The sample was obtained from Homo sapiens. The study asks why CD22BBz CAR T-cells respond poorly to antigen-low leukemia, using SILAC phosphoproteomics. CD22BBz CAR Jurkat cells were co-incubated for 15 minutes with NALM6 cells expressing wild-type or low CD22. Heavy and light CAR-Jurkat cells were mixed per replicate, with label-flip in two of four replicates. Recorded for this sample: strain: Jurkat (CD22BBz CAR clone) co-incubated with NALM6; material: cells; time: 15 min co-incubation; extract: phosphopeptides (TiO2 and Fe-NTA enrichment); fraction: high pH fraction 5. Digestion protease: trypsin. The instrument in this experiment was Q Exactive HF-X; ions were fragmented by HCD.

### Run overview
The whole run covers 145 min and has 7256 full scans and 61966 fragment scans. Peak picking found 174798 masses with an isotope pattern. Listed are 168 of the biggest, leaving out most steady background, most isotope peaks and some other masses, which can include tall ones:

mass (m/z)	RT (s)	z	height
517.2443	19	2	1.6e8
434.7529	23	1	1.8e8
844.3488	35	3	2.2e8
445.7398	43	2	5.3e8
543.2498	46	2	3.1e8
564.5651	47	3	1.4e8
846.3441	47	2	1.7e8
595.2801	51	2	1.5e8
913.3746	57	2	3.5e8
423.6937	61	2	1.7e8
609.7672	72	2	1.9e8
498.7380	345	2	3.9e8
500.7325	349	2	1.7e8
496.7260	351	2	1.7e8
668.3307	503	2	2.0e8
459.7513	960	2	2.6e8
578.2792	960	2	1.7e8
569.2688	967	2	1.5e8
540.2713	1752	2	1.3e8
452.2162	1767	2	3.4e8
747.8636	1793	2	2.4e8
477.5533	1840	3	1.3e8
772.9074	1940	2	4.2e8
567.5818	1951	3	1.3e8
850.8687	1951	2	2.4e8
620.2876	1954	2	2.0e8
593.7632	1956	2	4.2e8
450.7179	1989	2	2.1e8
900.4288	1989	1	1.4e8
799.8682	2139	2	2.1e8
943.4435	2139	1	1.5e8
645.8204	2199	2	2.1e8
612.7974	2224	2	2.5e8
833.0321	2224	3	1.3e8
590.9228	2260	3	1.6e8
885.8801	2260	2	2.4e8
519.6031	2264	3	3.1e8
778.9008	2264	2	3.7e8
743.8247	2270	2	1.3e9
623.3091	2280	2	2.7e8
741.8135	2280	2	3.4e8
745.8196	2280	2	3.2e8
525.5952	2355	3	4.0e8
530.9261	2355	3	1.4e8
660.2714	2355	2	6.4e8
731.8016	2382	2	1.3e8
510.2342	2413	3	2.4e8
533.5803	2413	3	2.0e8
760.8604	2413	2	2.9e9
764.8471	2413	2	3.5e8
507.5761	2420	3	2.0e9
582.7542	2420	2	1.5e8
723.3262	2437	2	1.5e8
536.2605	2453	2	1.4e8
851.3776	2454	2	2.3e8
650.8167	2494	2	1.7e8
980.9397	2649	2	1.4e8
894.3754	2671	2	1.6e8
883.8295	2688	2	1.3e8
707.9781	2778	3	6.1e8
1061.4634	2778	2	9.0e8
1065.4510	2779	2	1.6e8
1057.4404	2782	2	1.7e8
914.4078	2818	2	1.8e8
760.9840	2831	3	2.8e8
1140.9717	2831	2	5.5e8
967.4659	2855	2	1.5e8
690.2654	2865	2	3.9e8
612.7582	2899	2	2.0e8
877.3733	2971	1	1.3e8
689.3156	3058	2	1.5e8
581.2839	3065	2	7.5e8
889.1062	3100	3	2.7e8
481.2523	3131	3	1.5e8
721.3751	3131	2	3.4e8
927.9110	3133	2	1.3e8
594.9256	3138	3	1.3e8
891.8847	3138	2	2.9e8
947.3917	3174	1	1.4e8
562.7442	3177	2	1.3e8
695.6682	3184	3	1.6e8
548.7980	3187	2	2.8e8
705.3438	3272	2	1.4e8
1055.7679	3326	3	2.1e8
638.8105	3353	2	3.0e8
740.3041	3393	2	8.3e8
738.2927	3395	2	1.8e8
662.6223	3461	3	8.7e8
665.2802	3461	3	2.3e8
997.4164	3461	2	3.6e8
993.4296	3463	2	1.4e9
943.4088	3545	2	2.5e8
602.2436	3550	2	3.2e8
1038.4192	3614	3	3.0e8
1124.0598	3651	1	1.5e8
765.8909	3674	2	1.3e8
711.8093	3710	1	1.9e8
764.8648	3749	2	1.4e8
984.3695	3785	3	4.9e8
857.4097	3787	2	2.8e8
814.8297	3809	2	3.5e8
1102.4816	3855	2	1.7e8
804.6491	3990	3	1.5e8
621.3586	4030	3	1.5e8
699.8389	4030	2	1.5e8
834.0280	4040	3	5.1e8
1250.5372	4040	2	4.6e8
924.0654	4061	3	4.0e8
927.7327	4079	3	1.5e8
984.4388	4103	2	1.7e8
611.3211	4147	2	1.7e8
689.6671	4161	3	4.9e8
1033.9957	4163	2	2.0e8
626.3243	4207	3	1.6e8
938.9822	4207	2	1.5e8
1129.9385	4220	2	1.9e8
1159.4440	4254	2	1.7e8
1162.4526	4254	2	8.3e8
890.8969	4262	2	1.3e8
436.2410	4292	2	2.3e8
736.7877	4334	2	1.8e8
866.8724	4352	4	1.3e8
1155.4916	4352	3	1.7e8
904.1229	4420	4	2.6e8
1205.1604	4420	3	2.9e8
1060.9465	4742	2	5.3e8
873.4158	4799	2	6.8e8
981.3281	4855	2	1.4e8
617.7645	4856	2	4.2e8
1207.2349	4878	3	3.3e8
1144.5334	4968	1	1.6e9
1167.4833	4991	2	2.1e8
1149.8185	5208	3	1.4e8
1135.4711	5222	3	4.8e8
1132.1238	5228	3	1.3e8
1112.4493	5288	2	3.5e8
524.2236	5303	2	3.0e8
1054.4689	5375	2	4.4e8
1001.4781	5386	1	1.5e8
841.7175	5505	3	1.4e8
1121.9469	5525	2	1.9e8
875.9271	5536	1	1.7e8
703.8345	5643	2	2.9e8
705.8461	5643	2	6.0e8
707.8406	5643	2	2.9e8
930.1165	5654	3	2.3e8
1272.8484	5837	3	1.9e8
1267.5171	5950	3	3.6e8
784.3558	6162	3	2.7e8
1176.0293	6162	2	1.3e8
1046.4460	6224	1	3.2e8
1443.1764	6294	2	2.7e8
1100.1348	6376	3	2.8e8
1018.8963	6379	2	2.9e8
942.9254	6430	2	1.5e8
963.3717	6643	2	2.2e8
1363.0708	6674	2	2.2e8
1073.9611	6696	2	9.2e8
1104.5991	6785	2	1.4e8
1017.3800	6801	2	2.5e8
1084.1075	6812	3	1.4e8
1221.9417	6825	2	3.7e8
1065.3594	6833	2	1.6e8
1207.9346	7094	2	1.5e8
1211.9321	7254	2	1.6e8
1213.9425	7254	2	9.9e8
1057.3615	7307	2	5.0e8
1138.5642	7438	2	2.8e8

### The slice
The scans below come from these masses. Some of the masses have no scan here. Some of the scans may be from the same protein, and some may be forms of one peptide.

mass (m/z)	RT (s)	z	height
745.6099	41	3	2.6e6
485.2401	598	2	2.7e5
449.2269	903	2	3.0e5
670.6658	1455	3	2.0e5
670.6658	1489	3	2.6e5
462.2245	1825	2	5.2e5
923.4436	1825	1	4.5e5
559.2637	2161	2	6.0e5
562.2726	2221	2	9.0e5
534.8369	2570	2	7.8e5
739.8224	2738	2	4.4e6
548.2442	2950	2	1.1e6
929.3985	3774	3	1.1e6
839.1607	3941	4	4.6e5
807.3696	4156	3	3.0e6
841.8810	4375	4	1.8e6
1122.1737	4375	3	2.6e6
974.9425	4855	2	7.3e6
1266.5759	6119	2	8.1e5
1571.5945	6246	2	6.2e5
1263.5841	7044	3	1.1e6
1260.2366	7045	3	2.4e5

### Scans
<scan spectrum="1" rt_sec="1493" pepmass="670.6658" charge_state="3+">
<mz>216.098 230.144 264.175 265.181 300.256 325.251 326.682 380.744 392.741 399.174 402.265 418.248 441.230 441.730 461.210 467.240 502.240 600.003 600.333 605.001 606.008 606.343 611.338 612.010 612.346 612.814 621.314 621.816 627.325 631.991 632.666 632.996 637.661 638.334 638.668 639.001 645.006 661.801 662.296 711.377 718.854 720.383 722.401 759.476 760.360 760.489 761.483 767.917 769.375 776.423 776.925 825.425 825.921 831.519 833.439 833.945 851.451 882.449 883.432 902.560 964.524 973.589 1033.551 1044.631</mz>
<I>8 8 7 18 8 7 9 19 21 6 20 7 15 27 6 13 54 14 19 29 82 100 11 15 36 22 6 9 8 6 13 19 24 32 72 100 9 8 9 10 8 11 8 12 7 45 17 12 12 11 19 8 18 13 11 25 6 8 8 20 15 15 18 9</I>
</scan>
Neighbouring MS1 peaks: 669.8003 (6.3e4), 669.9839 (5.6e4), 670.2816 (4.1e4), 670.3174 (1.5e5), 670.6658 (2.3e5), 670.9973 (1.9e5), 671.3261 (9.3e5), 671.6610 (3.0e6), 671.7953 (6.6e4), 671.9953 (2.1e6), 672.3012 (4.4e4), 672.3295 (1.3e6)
Peak assignments: 402.27 (y4) | 760.49 (y7) | 380.74 (y7++) | 831.52 (y8) | 902.56 (y9) | 973.59 (y10) | 1044.63 (y11) | 825.92 (y17++) | 216.10 (b2) | 776.93 (y17-H3PO4++)
Top candidate: QSSGPSSS[+79.9663]PAAAAAPEK[+4.0251]PGPK[+4.0251] [likely, 65%]; alternatively QSSGPSS[+79.9663]SPAAAAAPEK[+4.0251]PGPK[+4.0251] [unlikely, 15%]; alternatively QSSGPS[+79.9663]SSPAAAAAPEK[+4.0251]PGPK[+4.0251] [unlikely, 10%]
From: CAP-Gly domain-containing linker protein 2 (CLIP2, Q9UDT6)

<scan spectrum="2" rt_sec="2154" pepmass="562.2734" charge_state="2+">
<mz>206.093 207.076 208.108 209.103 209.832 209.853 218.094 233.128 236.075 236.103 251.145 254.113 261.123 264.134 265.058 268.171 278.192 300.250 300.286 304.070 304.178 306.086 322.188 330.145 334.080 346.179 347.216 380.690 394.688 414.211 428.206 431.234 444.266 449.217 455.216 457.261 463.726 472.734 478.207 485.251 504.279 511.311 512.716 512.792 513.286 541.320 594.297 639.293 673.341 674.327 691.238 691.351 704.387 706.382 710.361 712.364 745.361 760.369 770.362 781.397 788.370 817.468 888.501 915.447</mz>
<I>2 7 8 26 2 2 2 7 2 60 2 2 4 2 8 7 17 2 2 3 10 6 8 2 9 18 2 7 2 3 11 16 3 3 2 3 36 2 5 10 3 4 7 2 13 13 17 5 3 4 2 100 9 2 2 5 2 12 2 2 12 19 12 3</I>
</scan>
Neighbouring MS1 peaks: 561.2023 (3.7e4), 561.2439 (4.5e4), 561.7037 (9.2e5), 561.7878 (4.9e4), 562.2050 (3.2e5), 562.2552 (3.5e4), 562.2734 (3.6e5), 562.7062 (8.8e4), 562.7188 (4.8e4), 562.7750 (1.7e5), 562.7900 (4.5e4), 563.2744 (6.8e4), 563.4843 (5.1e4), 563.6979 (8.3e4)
Peak assignments: 278.19 (y2) | 639.29 (y5) | 915.45 (y7) | 209.10 (b2) | 322.19 (b3) | 485.25 (b4) | 347.22 (y3-H3PO4) | 444.27 (y4-H3PO4) | 541.32 (y5-H3PO4) | 704.39 (y6-H3PO4) | 817.47 (y7-H3PO4) | 449.22 (y7-H2O++) | 888.50 (y8-H3PO4) | 304.18 (b3-H2O) | 513.29 (p-H3PO4++)
Top candidate: HALYPPS[+79.9663]PR[+6.0201] [confident, 99%]
From: USP6 N-terminal-like protein (USP6NL, Q92738)

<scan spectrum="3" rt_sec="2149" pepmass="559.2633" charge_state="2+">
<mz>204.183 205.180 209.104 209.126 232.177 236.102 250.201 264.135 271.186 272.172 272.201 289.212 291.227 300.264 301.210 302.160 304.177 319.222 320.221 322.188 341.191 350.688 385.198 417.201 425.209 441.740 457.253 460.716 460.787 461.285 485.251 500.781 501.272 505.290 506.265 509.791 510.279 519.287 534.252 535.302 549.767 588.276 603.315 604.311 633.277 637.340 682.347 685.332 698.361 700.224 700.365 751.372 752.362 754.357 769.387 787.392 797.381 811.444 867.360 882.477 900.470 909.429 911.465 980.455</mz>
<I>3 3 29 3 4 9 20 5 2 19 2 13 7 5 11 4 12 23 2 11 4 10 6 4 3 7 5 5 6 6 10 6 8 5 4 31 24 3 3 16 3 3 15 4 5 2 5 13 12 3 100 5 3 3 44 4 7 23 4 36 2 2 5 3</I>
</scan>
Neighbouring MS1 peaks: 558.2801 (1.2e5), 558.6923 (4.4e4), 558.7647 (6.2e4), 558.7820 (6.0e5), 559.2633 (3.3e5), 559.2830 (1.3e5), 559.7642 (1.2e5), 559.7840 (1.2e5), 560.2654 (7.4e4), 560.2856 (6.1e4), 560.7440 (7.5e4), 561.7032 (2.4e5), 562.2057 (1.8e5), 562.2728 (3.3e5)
Relative to scan 2, this peptide measures about 6.02 Da lighter. The peaks in common include that scan's b2, b3 and b4. Moved by the same mass: that scan's y2 to 272.17, y5 to 633.28, y7 to 909.43.
Peak assignments: 272.17 (y2) | 633.28 (y5) | 909.43 (y7) | 980.46 (y8) | 209.10 (b2) | 322.19 (b3) | 485.25 (b4) | 341.19 (y3-H3PO4) | 535.30 (y5-H3PO4) | 698.36 (y6-H3PO4) | 811.44 (y7-H3PO4) | 882.48 (y8-H3PO4) | 304.18 (b3-H2O) | 457.25 (a4) | 510.28 (p-H3PO4++)
Top candidate: HALYPPS[+79.9663]PR [confident, 99%]
From: USP6 N-terminal-like protein (USP6NL, Q92738)

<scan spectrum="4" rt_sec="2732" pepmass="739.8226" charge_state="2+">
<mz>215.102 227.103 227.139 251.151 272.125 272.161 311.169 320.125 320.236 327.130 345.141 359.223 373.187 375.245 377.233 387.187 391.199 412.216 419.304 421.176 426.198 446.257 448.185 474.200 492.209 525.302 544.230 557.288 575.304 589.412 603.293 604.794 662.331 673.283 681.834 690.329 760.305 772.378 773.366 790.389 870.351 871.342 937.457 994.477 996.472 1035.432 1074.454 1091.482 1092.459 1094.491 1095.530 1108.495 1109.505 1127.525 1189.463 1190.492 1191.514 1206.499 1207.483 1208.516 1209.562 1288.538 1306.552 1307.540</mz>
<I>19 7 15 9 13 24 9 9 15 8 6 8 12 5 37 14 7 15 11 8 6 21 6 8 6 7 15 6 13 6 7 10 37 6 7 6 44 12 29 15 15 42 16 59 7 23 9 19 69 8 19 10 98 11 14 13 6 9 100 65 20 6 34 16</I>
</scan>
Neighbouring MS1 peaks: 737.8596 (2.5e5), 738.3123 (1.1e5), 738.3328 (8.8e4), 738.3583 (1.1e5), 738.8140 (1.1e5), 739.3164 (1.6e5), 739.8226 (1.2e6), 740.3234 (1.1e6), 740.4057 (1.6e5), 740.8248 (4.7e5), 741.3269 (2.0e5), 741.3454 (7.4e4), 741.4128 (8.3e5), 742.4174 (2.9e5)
Peak assignments: 377.23 (y3) | 544.23 (y4) | 760.31 (y6) | 1035.43 (y8) | 1092.46 (y9) | 1207.48 (y10) | 1306.55 (y11) | 272.16 (b3) | 387.19 (b4) | 359.22 (y3-H2O) | 446.26 (y4-H3PO4) | 575.30 (y5-H3PO4) | 662.33 (y6-H3PO4) | 790.39 (y7-H3PO4) | 870.35 (y7-H2O) | 871.34 (y7-NH3) | 937.46 (y8-H3PO4) | 994.48 (y9-H3PO4) | 1074.45 (y9-H2O) | 1109.51 (y10-H3PO4) | 1189.46 (y10-H2O) | 1288.54 (y11-H2O) | 604.79 (y11-H3PO4++) | 426.20 (b5-H2O) | 215.10 (internal-VD) | 227.10 (internal-PE) | 272.13 (internal-VDG) | 320.13 (internal-DGF) | 327.13 (internal-QSE-H2O) | 345.14 (internal-QSE) | 448.19 (internal-DGFQ) | 492.21 (internal-FQSE)
Top candidate: TAVDGFQSES[+79.9663]PEK[+4.0251] [confident, 99%]
From: Chromodomain Y-like protein (CDYL, Q9Y232)

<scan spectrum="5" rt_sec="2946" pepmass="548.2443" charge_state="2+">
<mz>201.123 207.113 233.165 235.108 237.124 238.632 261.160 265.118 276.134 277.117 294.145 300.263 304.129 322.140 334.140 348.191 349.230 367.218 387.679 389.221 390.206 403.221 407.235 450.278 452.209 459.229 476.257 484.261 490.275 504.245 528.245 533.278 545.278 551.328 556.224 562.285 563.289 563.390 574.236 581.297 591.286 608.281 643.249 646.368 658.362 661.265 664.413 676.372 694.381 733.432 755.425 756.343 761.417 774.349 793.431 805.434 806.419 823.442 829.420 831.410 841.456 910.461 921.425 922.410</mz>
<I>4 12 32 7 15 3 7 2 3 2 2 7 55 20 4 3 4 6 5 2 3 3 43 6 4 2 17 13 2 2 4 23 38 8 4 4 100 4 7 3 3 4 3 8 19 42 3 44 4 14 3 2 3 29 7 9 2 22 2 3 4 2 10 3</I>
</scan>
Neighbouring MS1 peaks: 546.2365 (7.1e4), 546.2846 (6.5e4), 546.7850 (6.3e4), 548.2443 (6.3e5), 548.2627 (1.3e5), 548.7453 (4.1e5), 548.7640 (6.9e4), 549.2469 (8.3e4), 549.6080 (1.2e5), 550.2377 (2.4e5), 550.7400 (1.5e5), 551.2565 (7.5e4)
Peak assignments: 407.24 (y3) | 574.24 (y4) | 661.27 (y5) | 774.35 (y6) | 387.68 (y6++) | 921.43 (y7) | 322.14 (b3) | 389.22 (y3-H2O) | 390.21 (y3-NH3) | 476.26 (y4-H3PO4) | 556.22 (y4-H2O) | 238.63 (y4-H3PO4++) | 563.29 (y5-H3PO4) | 643.25 (y5-H2O) | 676.37 (y6-H3PO4) | 756.34 (y6-H2O) | 823.44 (y7-H3PO4) | 452.21 (y7-H2O++) | 304.13 (b3-H2O) | 504.25 (b5-H2O) | 294.15 (a3) | 201.12 (internal-LS) | 207.11 (internal-SF-CO) | 233.17 (internal-FL-CO) | 235.11 (internal-SF) | 261.16 (internal-FL) | 348.19 (internal-SFL)
Top candidate: SSFLSS[+79.9663]PER[+6.0201] [confident, 99%]
From: C2 domain-containing protein 3 (C2CD3, Q4AC94)

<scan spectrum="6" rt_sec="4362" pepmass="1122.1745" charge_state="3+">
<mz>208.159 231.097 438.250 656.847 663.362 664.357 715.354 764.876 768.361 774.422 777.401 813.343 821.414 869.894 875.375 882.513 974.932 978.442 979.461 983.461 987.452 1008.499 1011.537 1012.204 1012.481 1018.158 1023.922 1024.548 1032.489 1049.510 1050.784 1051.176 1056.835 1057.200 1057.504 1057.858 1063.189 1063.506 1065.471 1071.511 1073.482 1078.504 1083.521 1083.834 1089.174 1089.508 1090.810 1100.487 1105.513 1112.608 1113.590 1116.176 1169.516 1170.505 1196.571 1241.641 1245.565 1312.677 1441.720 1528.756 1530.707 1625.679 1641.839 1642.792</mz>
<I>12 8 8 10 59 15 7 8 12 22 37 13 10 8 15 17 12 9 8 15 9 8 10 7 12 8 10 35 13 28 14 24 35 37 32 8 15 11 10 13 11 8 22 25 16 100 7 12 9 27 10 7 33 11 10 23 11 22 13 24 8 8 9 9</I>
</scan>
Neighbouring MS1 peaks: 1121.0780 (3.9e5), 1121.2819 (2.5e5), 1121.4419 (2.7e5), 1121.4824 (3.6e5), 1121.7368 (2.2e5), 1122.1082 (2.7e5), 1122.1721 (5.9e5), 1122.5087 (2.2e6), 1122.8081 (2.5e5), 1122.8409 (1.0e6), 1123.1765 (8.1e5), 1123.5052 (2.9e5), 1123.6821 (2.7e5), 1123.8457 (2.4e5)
Peak assignments: 208.16 (y2) | 438.25 (y4) | 663.36 (y6) | 882.51 (y8) | 1011.54 (y9) | 1112.61 (y10) | 1241.64 (y11) | 1312.68 (y12) | 656.85 (y12++) | 1441.72 (y13) | 1528.76 (y14) | 764.88 (y14++) | 1641.84 (y15) | 821.41 (y15++) | 1049.51 (y19++) | 1245.57 (y22++) | 875.38 (b7) | 1100.49 (b9) | 1196.57 (y22-H3PO4++) | 777.40 (b7-H3PO4) | 1169.52 (b10-H3PO4) | 1625.68 (b14-H3PO4) | 813.34 (b14-H3PO4++) | 869.89 (b15-H3PO4++) | 1089.51 (p-H3PO4+++) | 1116.18 (p-H2O+++) | 231.10 (internal-TE)
Top candidate: T[+79.9663]AFPR[+6.0201]SEPQS[+79.9663]PTEELSEAETESK[+4.0251]PQTEGK[+4.0251] [possible, 55%]; alternatively TAFPR[+6.0201]S[+79.9663]EPQS[+79.9663]PTEELSEAETESK[+4.0251]PQTEGK[+4.0251] [possible, 40%]
From: Sorting nexin-19 (SNX19, Q92543)

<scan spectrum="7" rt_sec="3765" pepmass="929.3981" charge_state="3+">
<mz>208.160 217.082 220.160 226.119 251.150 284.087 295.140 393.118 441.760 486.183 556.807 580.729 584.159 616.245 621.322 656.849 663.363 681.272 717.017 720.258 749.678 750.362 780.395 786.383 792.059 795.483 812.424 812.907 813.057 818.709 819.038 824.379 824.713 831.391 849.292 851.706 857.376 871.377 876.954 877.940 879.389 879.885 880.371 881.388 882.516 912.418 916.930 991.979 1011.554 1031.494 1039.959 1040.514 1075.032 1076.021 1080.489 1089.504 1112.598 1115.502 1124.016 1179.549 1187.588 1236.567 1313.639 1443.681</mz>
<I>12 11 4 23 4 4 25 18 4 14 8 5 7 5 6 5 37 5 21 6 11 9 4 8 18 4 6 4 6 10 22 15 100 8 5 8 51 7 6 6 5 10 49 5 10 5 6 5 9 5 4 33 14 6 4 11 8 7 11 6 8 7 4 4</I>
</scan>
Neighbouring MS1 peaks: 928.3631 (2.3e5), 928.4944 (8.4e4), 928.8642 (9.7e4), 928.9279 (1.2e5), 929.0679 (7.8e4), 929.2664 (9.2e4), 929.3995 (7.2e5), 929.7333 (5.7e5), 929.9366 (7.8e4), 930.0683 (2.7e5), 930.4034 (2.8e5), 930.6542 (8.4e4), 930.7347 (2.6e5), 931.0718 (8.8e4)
Peak assignments: 208.16 (y2) | 663.36 (y6) | 795.48 (y7) | 882.52 (y8) | 441.76 (y8++) | 1011.55 (y9) | 1112.60 (y10) | 556.81 (y10++) | 621.32 (y11++) | 656.85 (y12++) | 1089.50 (y19++) | 857.38 (y22+++) | 217.08 (b2) | 812.42 (y15-H3PO4++) | 916.93 (y16-H2O++) | 991.98 (y18-H3PO4++) | 1040.51 (y19-H3PO4++) | 1124.02 (y20-H3PO4++) | 1236.57 (y22-H3PO4++) | 1080.49 (b10-H3PO4) | 393.12 (internal-PQS[+79.9663]) | 720.26 (internal-PQS[+79.9663]PTE)
Top candidate: SEPQS[+79.9663]PTEELS[+79.9663]EAETESK[+4.0251]PQTEGK[+4.0251] [probable, 95%]
From: Sorting nexin-19 (SNX19, Q92543)

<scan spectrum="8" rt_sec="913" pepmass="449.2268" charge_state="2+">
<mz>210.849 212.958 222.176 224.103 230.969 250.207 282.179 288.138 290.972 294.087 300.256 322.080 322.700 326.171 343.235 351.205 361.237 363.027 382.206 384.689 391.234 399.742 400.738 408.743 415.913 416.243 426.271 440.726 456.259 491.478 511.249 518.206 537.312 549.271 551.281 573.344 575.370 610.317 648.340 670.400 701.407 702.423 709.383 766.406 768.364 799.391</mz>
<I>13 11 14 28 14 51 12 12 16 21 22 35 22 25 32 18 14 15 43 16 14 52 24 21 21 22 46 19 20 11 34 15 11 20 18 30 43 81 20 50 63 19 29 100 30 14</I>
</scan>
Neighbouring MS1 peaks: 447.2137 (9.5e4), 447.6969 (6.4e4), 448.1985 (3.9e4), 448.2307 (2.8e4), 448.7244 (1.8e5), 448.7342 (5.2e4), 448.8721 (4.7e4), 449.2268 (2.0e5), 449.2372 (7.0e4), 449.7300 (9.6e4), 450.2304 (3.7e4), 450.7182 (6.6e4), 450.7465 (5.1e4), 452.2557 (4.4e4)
Peak assignments: 222.18 (y2) | 382.21 (y3) | 511.25 (y4) | 610.32 (y5) | 709.38 (y6) | 766.41 (y7) | 288.14 (b3)
Top candidate: MGVVEC[+57.0215]AK[+4.0251] [confident, 99%]
From: Proliferation-associated protein 2G4 (PA2G4, Q9UQ80)

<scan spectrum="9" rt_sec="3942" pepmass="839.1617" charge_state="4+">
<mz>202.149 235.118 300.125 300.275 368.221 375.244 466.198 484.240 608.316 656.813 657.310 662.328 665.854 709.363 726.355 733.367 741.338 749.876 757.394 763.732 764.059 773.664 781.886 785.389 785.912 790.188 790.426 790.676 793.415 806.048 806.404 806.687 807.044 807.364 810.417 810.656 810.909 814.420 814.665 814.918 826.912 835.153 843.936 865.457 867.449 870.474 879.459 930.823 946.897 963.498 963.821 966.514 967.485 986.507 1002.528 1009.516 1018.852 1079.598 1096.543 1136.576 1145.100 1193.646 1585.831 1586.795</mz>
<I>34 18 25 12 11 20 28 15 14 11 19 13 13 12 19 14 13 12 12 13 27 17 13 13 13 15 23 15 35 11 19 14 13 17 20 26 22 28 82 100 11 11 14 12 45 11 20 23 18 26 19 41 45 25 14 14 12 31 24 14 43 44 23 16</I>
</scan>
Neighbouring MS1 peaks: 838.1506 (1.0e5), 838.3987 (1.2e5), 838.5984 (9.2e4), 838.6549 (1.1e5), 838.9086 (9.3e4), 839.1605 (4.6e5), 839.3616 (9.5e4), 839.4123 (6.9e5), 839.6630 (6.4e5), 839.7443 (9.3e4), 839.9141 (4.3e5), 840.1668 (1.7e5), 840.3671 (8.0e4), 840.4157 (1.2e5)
Peak assignments: 867.45 (y8) | 966.51 (y9) | 1079.60 (y10) | 1193.65 (y11) | 665.85 (y12++) | 709.36 (y13++) | 1585.83 (y15) | 793.42 (y15++) | 843.94 (y16++) | 879.46 (y17++) | 1002.53 (y19++) | 1145.10 (y22++) | 763.73 (y22+++) | 865.46 (y25+++) | 930.82 (y27+++) | 1018.85 (y29+++) | 300.13 (b2) | 608.32 (y6-NH3) | 1136.58 (y22-NH3++) | 202.15 (b2-H3PO4) | 466.20 (b4-H3PO4) | 662.33 (b6-H3PO4) | 733.37 (b7-H3PO4) | 967.49 (b9-H3PO4) | 484.24 (b9-H3PO4++) | 749.88 (b14-H3PO4++) | 785.39 (b15-H3PO4++) | 814.67 (p-H3PO4++++) | 235.12 (internal-PH) | 814.92 (p-H3PO4++++ isotope)
Top candidate: K[+4.0251]S[+79.9663]PS[+79.9663]PVAPHPSTFVATPASHNLVNQTNGTTK[+4.0251] [confident, 99%]
From: C2 domain-containing protein 3 (C2CD3, Q4AC94)

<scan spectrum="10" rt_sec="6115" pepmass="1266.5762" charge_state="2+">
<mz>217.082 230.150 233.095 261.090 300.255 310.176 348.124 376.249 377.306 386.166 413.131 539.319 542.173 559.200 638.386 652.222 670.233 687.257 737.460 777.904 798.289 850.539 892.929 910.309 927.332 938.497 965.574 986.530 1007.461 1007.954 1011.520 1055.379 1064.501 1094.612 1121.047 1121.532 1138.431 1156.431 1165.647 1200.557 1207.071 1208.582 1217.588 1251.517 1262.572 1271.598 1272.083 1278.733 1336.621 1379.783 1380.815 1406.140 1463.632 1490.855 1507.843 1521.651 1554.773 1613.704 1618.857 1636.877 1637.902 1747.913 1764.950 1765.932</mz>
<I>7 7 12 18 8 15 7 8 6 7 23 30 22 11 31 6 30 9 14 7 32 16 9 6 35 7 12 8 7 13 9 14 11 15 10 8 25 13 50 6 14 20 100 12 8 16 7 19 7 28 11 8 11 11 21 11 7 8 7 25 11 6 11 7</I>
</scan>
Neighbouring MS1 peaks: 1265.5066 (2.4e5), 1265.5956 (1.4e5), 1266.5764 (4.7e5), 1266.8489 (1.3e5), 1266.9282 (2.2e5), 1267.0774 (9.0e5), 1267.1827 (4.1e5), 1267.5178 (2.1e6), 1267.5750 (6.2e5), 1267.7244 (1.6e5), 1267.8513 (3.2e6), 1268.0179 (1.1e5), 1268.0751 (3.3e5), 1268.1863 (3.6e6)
Peak assignments: 310.18 (y2) | 539.32 (y4) | 638.39 (y5) | 737.46 (y6) | 850.54 (y7) | 965.57 (y8) | 1094.61 (y9) | 1165.65 (y10) | 1278.73 (y11) | 1379.78 (y12) | 1507.84 (y13) | 1636.88 (y14) | 1764.95 (y15) | 1011.52 (y17++) | 1618.86 (y14-H2O) | 1747.91 (y15-NH3) | 938.50 (y16-NH3++) | 413.13 (b4-H3PO4) | 542.17 (b5-H3PO4) | 670.23 (b6-H3PO4) | 798.29 (b7-H3PO4) | 927.33 (b8-H3PO4) | 1055.38 (b9-H3PO4) | 1156.43 (b10-H3PO4) | 1217.59 (p-H3PO4++) | 230.15 (internal-TK) | 386.17 (internal-EQQ)
Top candidate: [+42.0106]-S[+79.9663]GEDEQQEQTIAEDLVVTKYK [confident, 99%]
From: Proliferation-associated protein 2G4 (PA2G4, Q9UQ80)

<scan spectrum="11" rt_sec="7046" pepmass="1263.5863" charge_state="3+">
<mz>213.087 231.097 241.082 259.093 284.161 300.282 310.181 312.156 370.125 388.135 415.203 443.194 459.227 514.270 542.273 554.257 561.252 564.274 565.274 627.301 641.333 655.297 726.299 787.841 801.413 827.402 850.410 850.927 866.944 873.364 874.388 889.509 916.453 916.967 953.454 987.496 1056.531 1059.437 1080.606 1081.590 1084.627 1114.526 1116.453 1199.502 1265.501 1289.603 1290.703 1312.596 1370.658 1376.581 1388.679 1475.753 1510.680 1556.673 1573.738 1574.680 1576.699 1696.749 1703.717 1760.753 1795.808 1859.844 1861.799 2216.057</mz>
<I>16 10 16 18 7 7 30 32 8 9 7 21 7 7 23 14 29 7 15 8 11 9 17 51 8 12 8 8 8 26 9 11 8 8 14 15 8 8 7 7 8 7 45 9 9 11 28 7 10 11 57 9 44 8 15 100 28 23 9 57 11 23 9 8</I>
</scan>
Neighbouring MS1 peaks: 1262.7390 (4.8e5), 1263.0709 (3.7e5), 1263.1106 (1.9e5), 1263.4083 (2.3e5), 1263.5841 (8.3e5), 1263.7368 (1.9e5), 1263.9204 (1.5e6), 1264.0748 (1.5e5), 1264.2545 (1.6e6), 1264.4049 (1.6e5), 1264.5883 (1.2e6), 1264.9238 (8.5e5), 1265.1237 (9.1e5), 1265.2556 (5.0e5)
Peak assignments: 310.18 (y2) | 554.26 (y4) | 726.30 (y6) | 873.36 (y7) | 1059.44 (y9) | 1116.45 (y10) | 1376.58 (y12) | 1574.68 (y14) | 787.84 (y14++) | 1703.72 (y15) | 1760.75 (y16) | 874.39 (b8) | 987.50 (b9) | 1289.60 (b12) | 1388.68 (b13) | 850.41 (b16++) | 1510.68 (y14-CH4SO) | 1556.67 (y14-H2O) | 1696.75 (y16-CH4SO) | 889.51 (b9-H3PO4) | 1290.70 (b13-H3PO4) | 1370.66 (b13-H2O) | 801.41 (b16-H3PO4++) | 866.94 (b17-H3PO4++) | 1795.81 (b34-H2O++) | 213.09 (internal-PD) | 312.16 (internal-VPD) | 443.19 (internal-PDVM) | 459.23 (internal-PTLM[+15.9949]) | 641.33 (internal-PDVMVV)
Top candidate: K[+4.0251]S[+79.9663]PASTFALSSQVPDVMVVGEPTLM[+15.9949]GGEFGDEDER[+6.0201] [likely, 65%]; alternatively K[+4.0251]SPAS[+79.9663]TFALSSQVPDVMVVGEPTLM[+15.9949]GGEFGDEDER[+6.0201] [unlikely, 15%]; alternatively K[+4.0251]SPAST[+79.9663]FALSSQVPDVMVVGEPTLM[+15.9949]GGEFGDEDER[+6.0201] [unlikely, 10%]
From: LIM domain-binding protein 1 (LDB1, Q86U70)

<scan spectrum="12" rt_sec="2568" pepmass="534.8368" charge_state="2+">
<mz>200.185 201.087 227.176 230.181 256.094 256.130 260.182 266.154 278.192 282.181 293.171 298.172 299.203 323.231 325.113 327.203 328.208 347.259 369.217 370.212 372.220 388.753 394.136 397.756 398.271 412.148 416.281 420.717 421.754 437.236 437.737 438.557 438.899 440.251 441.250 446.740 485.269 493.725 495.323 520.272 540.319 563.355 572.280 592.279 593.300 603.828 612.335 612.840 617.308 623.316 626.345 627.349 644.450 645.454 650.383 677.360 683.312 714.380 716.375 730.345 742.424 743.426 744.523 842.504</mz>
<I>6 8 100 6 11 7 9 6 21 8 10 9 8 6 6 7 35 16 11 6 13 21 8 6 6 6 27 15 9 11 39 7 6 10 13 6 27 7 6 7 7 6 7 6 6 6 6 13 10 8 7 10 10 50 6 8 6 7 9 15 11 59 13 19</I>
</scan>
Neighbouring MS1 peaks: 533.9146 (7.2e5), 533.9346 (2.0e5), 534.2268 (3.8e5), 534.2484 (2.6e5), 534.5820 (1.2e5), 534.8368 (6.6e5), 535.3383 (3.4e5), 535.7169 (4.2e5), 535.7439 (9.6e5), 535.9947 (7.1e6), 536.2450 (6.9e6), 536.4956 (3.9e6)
Peak assignments: 347.26 (y3) | 743.43 (y6) | 372.22 (y6++) | 842.50 (y7) | 421.75 (y7++) | 227.18 (b2) | 416.28 (y4-H3PO4) | 645.45 (y6-H3PO4) | 323.23 (y6-H3PO4++) | 744.52 (y7-H3PO4) | 593.30 (internal-PK[+4.0251]S[+79.9663]PV)
Top candidate: ILVPK[+4.0251]S[+79.9663]PVK[+4.0251] [confident, 98%]
From: Chromodomain Y-like protein (CDYL, Q9Y232)

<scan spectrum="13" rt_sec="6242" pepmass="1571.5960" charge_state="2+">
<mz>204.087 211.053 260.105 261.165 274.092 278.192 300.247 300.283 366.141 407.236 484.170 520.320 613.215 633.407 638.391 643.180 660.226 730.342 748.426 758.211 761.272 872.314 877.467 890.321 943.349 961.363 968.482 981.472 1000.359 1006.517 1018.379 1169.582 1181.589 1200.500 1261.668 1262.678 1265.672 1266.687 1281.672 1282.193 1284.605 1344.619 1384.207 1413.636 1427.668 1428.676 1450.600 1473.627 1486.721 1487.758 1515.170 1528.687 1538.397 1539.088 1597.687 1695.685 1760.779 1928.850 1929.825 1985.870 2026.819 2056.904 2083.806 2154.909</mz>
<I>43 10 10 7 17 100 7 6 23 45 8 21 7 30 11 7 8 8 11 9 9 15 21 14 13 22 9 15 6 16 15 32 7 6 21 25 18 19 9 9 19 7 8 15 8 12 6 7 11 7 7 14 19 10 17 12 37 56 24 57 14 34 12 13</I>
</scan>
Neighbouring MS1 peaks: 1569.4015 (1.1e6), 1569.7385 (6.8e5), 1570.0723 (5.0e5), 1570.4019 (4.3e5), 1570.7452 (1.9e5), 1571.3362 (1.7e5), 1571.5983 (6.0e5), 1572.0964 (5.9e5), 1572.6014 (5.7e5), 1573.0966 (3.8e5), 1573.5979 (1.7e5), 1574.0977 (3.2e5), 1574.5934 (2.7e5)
Peak assignments: 278.19 (y2) | 407.24 (y3) | 520.32 (y4) | 633.41 (y5) | 748.43 (y6) | 877.47 (y7) | 1006.52 (y8) | 1169.58 (y9) | 1284.61 (y10) | 1413.64 (y11) | 1528.69 (y12) | 1695.69 (y13) | 2026.82 (y16) | 2154.91 (y18) | 260.11 (b2) | 643.18 (b5) | 758.21 (b6) | 261.17 (y2-NH3) | 1597.69 (y13-H3PO4) | 1760.78 (y14-H3PO4) | 1928.85 (y16-H3PO4) | 1985.87 (y17-H3PO4) | 2056.90 (y18-H3PO4) | 660.23 (b6-H3PO4) | 761.27 (b7-H3PO4) | 890.32 (b8-H3PO4) | 961.36 (b9-H3PO4) | 1018.38 (b10-H3PO4)
Top candidate: MQS[+79.9663]SEDTEAGPAYS[+79.9663]DEDYEEDIIEPR[+6.0201] [likely, 65%]; alternatively MQSS[+79.9663]EDTEAGPAYS[+79.9663]DEDYEEDIIEPR[+6.0201] [unlikely, 35%]
From: C2 domain-containing protein 3 (C2CD3, Q4AC94)

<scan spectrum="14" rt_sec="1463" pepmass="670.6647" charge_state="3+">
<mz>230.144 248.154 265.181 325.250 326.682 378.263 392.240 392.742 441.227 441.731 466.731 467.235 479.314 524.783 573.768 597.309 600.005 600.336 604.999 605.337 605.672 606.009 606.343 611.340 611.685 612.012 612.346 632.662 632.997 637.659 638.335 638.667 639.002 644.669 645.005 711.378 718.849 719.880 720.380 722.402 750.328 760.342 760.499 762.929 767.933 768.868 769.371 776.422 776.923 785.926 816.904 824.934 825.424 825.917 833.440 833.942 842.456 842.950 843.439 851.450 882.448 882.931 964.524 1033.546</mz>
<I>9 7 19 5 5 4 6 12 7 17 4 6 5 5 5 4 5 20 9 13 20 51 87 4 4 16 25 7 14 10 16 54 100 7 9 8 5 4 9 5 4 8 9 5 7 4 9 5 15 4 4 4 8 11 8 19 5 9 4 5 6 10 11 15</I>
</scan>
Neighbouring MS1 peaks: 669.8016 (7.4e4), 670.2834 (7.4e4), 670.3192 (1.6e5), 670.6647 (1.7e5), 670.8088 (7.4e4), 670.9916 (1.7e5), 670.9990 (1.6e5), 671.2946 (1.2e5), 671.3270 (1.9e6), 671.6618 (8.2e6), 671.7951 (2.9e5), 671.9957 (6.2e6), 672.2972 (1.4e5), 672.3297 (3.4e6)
Peak assignments: 825.92 (y17++) | 768.87 (y16-NH3++) | 776.92 (y17-H3PO4++) | 816.90 (y17-H2O++)
Top candidate: QSSGPSSS[+79.9663]PAAAAAPEK[+4.0251]PGPK[+4.0251] [unlikely, 30%]; alternatively QSSGPSS[+79.9663]SPAAAAAPEK[+4.0251]PGPK[+4.0251] [unlikely, 5%]; alternatively QSSGPS[+79.9663]SSPAAAAAPEK[+4.0251]PGPK[+4.0251] [unlikely, 5%]
From: CAP-Gly domain-containing linker protein 2 (CLIP2, Q9UDT6), if the peptide is right

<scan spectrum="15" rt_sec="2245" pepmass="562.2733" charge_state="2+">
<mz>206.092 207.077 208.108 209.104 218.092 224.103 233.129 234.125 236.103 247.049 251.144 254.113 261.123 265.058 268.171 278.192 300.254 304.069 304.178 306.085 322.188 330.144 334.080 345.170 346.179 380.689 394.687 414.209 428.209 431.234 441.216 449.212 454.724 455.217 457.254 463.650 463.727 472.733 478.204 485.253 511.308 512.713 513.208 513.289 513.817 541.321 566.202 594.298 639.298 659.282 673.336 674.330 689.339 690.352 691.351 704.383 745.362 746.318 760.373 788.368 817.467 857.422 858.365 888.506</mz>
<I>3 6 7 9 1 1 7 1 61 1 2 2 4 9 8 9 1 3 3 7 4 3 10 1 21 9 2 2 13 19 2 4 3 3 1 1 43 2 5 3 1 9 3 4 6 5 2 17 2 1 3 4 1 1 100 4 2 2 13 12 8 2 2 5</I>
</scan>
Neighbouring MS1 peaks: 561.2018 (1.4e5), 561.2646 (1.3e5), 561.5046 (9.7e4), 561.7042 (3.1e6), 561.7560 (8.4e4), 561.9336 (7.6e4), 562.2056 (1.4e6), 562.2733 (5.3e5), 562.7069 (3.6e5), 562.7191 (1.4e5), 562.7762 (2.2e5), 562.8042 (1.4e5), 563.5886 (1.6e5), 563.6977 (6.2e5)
Same precursor as scan 2, but 2 min later. Recurring here: scan 2's b2, b3, b4, y2 and y5.
Peak assignments: 278.19 (y2) | 639.30 (y5) | 209.10 (b2) | 322.19 (b3) | 485.25 (b4) | 541.32 (y5-H3PO4) | 704.38 (y6-H3PO4) | 817.47 (y7-H3PO4) | 888.51 (y8-H3PO4) | 304.18 (b3-H2O) | 234.13 (b4-H2O++) | 457.25 (a4) | 513.29 (p-H3PO4++)
Top candidate: HALYPPS[+79.9663]PR[+6.0201] [likely, 75%]
From: USP6 N-terminal-like protein (USP6NL, Q92738), if the peptide is right

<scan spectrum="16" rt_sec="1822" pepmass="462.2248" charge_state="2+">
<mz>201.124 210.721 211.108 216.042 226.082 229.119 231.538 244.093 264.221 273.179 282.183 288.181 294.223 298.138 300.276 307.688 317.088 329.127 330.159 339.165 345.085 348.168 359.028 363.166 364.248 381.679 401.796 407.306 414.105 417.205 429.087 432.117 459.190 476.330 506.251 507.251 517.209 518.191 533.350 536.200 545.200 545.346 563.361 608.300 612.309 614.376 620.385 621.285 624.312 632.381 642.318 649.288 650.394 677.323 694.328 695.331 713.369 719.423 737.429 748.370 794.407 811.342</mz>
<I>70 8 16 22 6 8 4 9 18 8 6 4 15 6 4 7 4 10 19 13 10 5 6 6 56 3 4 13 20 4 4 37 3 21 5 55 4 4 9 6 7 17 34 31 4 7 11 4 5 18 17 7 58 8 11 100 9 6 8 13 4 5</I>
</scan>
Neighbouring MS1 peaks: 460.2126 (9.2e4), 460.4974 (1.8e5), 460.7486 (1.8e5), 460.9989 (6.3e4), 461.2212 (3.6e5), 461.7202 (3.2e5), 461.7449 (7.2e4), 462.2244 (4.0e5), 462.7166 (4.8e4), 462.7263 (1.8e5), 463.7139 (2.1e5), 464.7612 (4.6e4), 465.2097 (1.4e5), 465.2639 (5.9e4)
Peak assignments: 264.22 (y2) | 507.25 (y3) | 608.30 (y4) | 695.33 (y5) | 348.17 (y5++) | 794.41 (y6) | 229.12 (b2) | 417.21 (b4) | 677.32 (y5-H2O) | 339.17 (y5-H2O++) | 211.11 (b2-H2O) | 298.14 (b3-H2O) | 201.12 (a2) | 414.11 (internal-STY[+79.9663]-H2O) | 432.12 (internal-STY[+79.9663]) | 545.20 (internal-STY[+79.9663]I) | 216.04 (imm(Y(ph)))
Top candidate: EVSTY[+79.9663]IK[+4.0251] [confident, 99%]
From: Elongation factor 1-alpha 1 (EEF1A1, P68104) (or a close relative)

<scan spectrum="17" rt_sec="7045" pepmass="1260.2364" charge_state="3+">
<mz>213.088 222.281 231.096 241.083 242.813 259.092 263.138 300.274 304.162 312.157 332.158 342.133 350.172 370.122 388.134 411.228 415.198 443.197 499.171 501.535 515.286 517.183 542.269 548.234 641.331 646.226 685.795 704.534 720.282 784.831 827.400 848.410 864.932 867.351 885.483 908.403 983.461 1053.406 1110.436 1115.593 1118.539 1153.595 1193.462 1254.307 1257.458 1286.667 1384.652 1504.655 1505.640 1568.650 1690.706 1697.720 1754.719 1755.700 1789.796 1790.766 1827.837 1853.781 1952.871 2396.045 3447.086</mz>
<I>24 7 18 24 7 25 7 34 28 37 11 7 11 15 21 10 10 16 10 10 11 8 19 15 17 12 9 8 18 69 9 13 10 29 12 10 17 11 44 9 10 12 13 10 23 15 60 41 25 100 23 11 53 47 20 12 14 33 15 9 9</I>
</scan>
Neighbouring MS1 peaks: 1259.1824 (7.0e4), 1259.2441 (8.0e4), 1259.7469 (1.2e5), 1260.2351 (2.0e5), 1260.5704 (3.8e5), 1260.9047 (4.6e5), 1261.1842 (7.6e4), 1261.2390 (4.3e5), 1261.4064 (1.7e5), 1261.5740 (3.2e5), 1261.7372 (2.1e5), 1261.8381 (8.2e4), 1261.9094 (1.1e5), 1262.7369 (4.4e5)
Peak assignments: 304.16 (y2) | 548.23 (y4) | 720.28 (y6) | 867.35 (y7) | 1053.41 (y9) | 1110.44 (y10) | 1257.46 (y11) | 1568.65 (y14) | 784.83 (y14++) | 1697.72 (y15) | 1754.72 (y16) | 1853.78 (y17) | 1952.87 (y18) | 983.46 (b9) | 1384.65 (b13) | 848.41 (b16++) | 646.23 (y5-NH3) | 1504.66 (y14-CH4SO) | 1789.80 (y17-CH4SO) | 885.48 (b9-H3PO4) | 1286.67 (b13-H3PO4) | 864.93 (b17-H3PO4++) | 213.09 (internal-PD) | 312.16 (internal-VPD) | 443.20 (internal-PDVM) | 542.27 (internal-PDVMV) | 641.33 (internal-PDVMVV)
Top candidate: KS[+79.9663]PASTFALSSQVPDVMVVGEPTLM[+15.9949]GGEFGDEDER [likely, 65%]; alternatively KSPAS[+79.9663]TFALSSQVPDVMVVGEPTLM[+15.9949]GGEFGDEDER [unlikely, 15%]; alternatively KSPAST[+79.9663]FALSSQVPDVMVVGEPTLM[+15.9949]GGEFGDEDER [unlikely, 5%]
From: LIM domain-binding protein 1 (LDB1, Q86U70)

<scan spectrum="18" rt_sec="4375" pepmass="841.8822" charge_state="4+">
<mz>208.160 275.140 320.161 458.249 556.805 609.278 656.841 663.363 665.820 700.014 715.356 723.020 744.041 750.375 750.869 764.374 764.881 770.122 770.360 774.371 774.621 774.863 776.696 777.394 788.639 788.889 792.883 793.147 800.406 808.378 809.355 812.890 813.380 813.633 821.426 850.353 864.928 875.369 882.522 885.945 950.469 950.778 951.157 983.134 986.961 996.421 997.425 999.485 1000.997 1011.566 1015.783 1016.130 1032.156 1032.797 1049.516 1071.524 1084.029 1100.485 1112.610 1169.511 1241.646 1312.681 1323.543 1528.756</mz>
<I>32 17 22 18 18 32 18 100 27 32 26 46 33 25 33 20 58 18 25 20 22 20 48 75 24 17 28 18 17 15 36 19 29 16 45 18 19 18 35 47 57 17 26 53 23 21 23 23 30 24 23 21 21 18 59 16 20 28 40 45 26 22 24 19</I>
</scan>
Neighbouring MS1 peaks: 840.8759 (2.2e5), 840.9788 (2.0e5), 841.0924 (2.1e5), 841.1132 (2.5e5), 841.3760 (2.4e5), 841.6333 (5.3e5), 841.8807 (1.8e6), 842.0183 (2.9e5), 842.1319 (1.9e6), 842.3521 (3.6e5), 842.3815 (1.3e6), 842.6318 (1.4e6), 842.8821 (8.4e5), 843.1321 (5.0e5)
Relative to scan 7, this peptide measures about 578.33 Da heavier. Recurring here: scan 7's y2, y6, y8, y9, y10, y10++ and y12++.
Peak assignments: 208.16 (y2) | 663.36 (y6) | 882.52 (y8) | 1011.57 (y9) | 1112.61 (y10) | 556.81 (y10++) | 1241.65 (y11) | 1312.68 (y12) | 656.84 (y12++) | 1528.76 (y14) | 764.88 (y14++) | 821.43 (y15++) | 885.95 (y16++) | 950.47 (y17++) | 1001.00 (y18++) | 1049.52 (y19++) | 700.01 (y19+++) | 1015.78 (y26+++) | 320.16 (b3) | 875.37 (b7) | 1100.49 (b9) | 275.14 (y5-NH3++) | 1084.03 (y20-H3PO4++) | 777.39 (b7-H3PO4) | 1169.51 (b10-H3PO4)
Top candidate: TAFPR[+6.0201]S[+79.9663]EPQS[+79.9663]PTEELSEAETESK[+4.0251]PQTEGK[+4.0251] [probable, 95%]; alternatively T[+79.9663]AFPR[+6.0201]SEPQS[+79.9663]PTEELSEAETESK[+4.0251]PQTEGK[+4.0251] [unlikely, 5%]
From: Sorting nexin-19 (SNX19, Q92543)

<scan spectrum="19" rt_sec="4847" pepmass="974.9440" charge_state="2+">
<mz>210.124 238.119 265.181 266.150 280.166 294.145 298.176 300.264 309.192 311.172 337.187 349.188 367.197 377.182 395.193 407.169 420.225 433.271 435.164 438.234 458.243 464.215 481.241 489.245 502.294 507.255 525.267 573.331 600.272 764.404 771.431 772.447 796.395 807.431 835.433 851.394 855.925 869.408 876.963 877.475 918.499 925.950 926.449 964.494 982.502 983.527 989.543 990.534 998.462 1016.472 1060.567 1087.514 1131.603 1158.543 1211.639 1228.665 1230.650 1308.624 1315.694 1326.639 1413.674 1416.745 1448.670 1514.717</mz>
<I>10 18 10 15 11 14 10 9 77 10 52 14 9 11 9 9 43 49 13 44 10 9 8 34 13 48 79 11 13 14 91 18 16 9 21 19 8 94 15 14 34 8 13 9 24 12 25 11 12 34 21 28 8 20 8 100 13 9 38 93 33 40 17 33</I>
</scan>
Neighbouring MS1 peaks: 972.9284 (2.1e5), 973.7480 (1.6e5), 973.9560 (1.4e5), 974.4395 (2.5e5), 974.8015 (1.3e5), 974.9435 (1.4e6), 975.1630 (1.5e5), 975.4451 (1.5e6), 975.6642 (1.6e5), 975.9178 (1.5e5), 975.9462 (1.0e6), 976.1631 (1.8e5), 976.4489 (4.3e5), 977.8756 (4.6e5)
Peak assignments: 265.18 (y2) | 433.27 (y4) | 600.27 (y5) | 869.41 (y8) | 1016.47 (y9) | 1087.51 (y10) | 1158.54 (y11) | 1326.64 (y13) | 1413.67 (y14) | 1514.72 (y15) | 855.93 (y17++) | 435.16 (b4) | 502.29 (y5-H3PO4) | 573.33 (y6-H3PO4) | 771.43 (y8-H3PO4) | 851.39 (y8-H2O) | 918.50 (y9-H3PO4) | 998.46 (y9-H2O) | 989.54 (y10-H3PO4) | 1060.57 (y11-H3PO4) | 1131.60 (y12-H3PO4) | 1228.67 (y13-H3PO4) | 1308.62 (y13-H2O) | 1315.69 (y14-H3PO4) | 1416.75 (y15-H3PO4) | 238.12 (b3-H3PO4) | 337.19 (b4-H3PO4) | 438.23 (b5-H3PO4) | 525.27 (b6-H3PO4) | 835.43 (b10-H3PO4) | 982.50 (b11-H3PO4) | 407.17 (a4) | 925.95 (p-H3PO4++) | 280.17 (internal-PVT-H2O) | 298.18 (internal-PVT) | 311.17 (internal-PAAA) | 458.24 (internal-PAAAF) | 926.45 (p-H3PO4++ isotope)
Top candidate: AS[+79.9663]PVTSPAAAFPTAS[+79.9663]PANK[+4.0251] [confident, 99%]
From: Bromodomain adjacent to zinc finger domain protein 2A (BAZ2A, Q9UIF9)

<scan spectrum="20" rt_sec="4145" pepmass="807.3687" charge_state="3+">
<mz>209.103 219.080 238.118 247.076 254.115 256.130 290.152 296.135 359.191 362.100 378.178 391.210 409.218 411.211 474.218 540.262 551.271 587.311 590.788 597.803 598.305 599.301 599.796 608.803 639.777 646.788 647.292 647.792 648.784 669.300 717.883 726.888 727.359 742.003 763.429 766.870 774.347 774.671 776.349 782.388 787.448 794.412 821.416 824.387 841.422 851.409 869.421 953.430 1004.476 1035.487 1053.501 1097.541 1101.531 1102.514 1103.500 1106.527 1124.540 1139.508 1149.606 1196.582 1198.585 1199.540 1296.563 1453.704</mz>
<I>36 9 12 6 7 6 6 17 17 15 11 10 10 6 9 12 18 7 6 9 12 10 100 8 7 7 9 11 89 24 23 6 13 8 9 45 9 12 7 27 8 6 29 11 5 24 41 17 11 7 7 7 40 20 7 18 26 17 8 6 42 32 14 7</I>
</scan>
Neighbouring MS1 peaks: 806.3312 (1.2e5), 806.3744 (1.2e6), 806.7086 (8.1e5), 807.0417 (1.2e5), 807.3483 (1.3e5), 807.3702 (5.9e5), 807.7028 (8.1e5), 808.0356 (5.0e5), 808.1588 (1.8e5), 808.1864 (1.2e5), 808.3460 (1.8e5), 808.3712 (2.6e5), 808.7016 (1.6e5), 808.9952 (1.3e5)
Peak assignments: no assignments
Top candidate: none found

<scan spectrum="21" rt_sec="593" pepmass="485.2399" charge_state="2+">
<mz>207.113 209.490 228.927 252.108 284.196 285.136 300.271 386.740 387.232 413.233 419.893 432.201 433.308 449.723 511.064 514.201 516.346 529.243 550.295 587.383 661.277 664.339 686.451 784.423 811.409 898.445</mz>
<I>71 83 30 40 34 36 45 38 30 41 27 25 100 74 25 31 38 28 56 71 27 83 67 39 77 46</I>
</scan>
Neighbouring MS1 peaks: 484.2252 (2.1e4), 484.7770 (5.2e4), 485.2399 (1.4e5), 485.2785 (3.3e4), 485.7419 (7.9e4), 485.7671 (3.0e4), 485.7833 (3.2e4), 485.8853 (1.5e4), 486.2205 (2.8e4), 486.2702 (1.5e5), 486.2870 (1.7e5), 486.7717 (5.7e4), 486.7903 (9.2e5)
Peak assignments: 413.23 (y3) | 550.30 (y4) | 664.34 (y5) | 811.41 (y6) | 898.45 (y7) | 449.72 (y7++)
Top candidate: ASFNHFDK[+4.0251] [confident, 99%]
From: Alpha-actinin-4 (ACTN4, O43707)

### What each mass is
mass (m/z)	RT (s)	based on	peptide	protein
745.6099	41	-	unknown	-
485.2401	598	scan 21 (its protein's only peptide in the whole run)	ASFNHFDK[+4.0251]	ACTN4 (rests on one peptide)
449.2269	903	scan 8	MGVVEC[+57.0215]AK[+4.0251]	PA2G4
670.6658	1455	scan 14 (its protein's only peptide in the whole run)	QSSGPSSS[+79.9663]PAAAAAPEK[+4.0251]PGPK[+4.0251] (only a guess)	CLIP2, if the peptide is right (rests on one peptide)
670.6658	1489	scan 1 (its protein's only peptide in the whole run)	QSSGPSSS[+79.9663]PAAAAAPEK[+4.0251]PGPK[+4.0251] (site uncertain)	CLIP2 (rests on one peptide)
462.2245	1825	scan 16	EVSTY[+79.9663]IK[+4.0251]	EEF1A1 (or a close relative)
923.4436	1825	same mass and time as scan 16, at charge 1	EVSTY[+79.9663]IK[+4.0251]	EEF1A1 (or a close relative)
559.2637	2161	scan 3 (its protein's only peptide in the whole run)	HALYPPS[+79.9663]PR	USP6NL (rests on one peptide)
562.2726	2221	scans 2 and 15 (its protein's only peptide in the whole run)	HALYPPS[+79.9663]PR[+6.0201]	USP6NL (rests on one peptide)
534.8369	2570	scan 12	ILVPK[+4.0251]S[+79.9663]PVK[+4.0251]	CDYL
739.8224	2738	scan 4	TAVDGFQSES[+79.9663]PEK[+4.0251]	CDYL
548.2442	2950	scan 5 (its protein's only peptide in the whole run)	SSFLSS[+79.9663]PER[+6.0201]	C2CD3 (rests on one peptide)
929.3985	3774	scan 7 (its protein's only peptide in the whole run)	SEPQS[+79.9663]PTEELS[+79.9663]EAETESK[+4.0251]PQTEGK[+4.0251]	SNX19 (rests on one peptide)
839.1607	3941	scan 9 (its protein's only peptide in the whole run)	K[+4.0251]S[+79.9663]PS[+79.9663]PVAPHPSTFVATPASHNLVNQTNGTTK[+4.0251]	C2CD3 (rests on one peptide)
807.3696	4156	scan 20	unknown	-
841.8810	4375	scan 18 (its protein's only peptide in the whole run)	TAFPR[+6.0201]S[+79.9663]EPQS[+79.9663]PTEELSEAETESK[+4.0251]PQTEGK[+4.0251] (site uncertain)	SNX19 (rests on one peptide)
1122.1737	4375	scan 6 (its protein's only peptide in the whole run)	T[+79.9663]AFPR[+6.0201]SEPQS[+79.9663]PTEELSEAETESK[+4.0251]PQTEGK[+4.0251] (site uncertain)	SNX19 (rests on one peptide)
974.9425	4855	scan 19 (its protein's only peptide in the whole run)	AS[+79.9663]PVTSPAAAFPTAS[+79.9663]PANK[+4.0251]	BAZ2A (rests on one peptide)
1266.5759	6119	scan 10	[+42.0106]-S[+79.9663]GEDEQQEQTIAEDLVVTKYK	PA2G4
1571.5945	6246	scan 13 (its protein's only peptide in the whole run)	MQS[+79.9663]SEDTEAGPAYS[+79.9663]DEDYEEDIIEPR[+6.0201] (site uncertain)	C2CD3 (rests on one peptide)
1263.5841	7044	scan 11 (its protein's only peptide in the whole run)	K[+4.0251]S[+79.9663]PASTFALSSQVPDVMVVGEPTLM[+15.9949]GGEFGDEDER[+6.0201] (site uncertain)	LDB1 (rests on one peptide)
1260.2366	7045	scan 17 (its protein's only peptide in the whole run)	KS[+79.9663]PASTFALSSQVPDVMVVGEPTLM[+15.9949]GGEFGDEDER (site uncertain)	LDB1 (rests on one peptide)

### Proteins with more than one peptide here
- Scans 4 and 12: 2 peptides of Chromodomain Y-like protein (CDYL, Q9Y232). These scans cover residues 196-204 and 207-219 of its 598 residues.
- Scans 5, 9 and 13: 3 peptides of C2 domain-containing protein 3 (C2CD3, Q4AC94). These scans cover residues 769-799, 2047-2072 and 2127-2135 of its 2353 residues.
- Scans 6, 7 and 18: 2 peptides of Sorting nexin-19 (SNX19, Q92543). These scans cover residues 690-718 of its 992 residues.
- Scans 8 and 10: 2 peptides of Proliferation-associated protein 2G4 (PA2G4, Q9UQ80). These scans cover residues 2-22 and 291-298 of its 394 residues.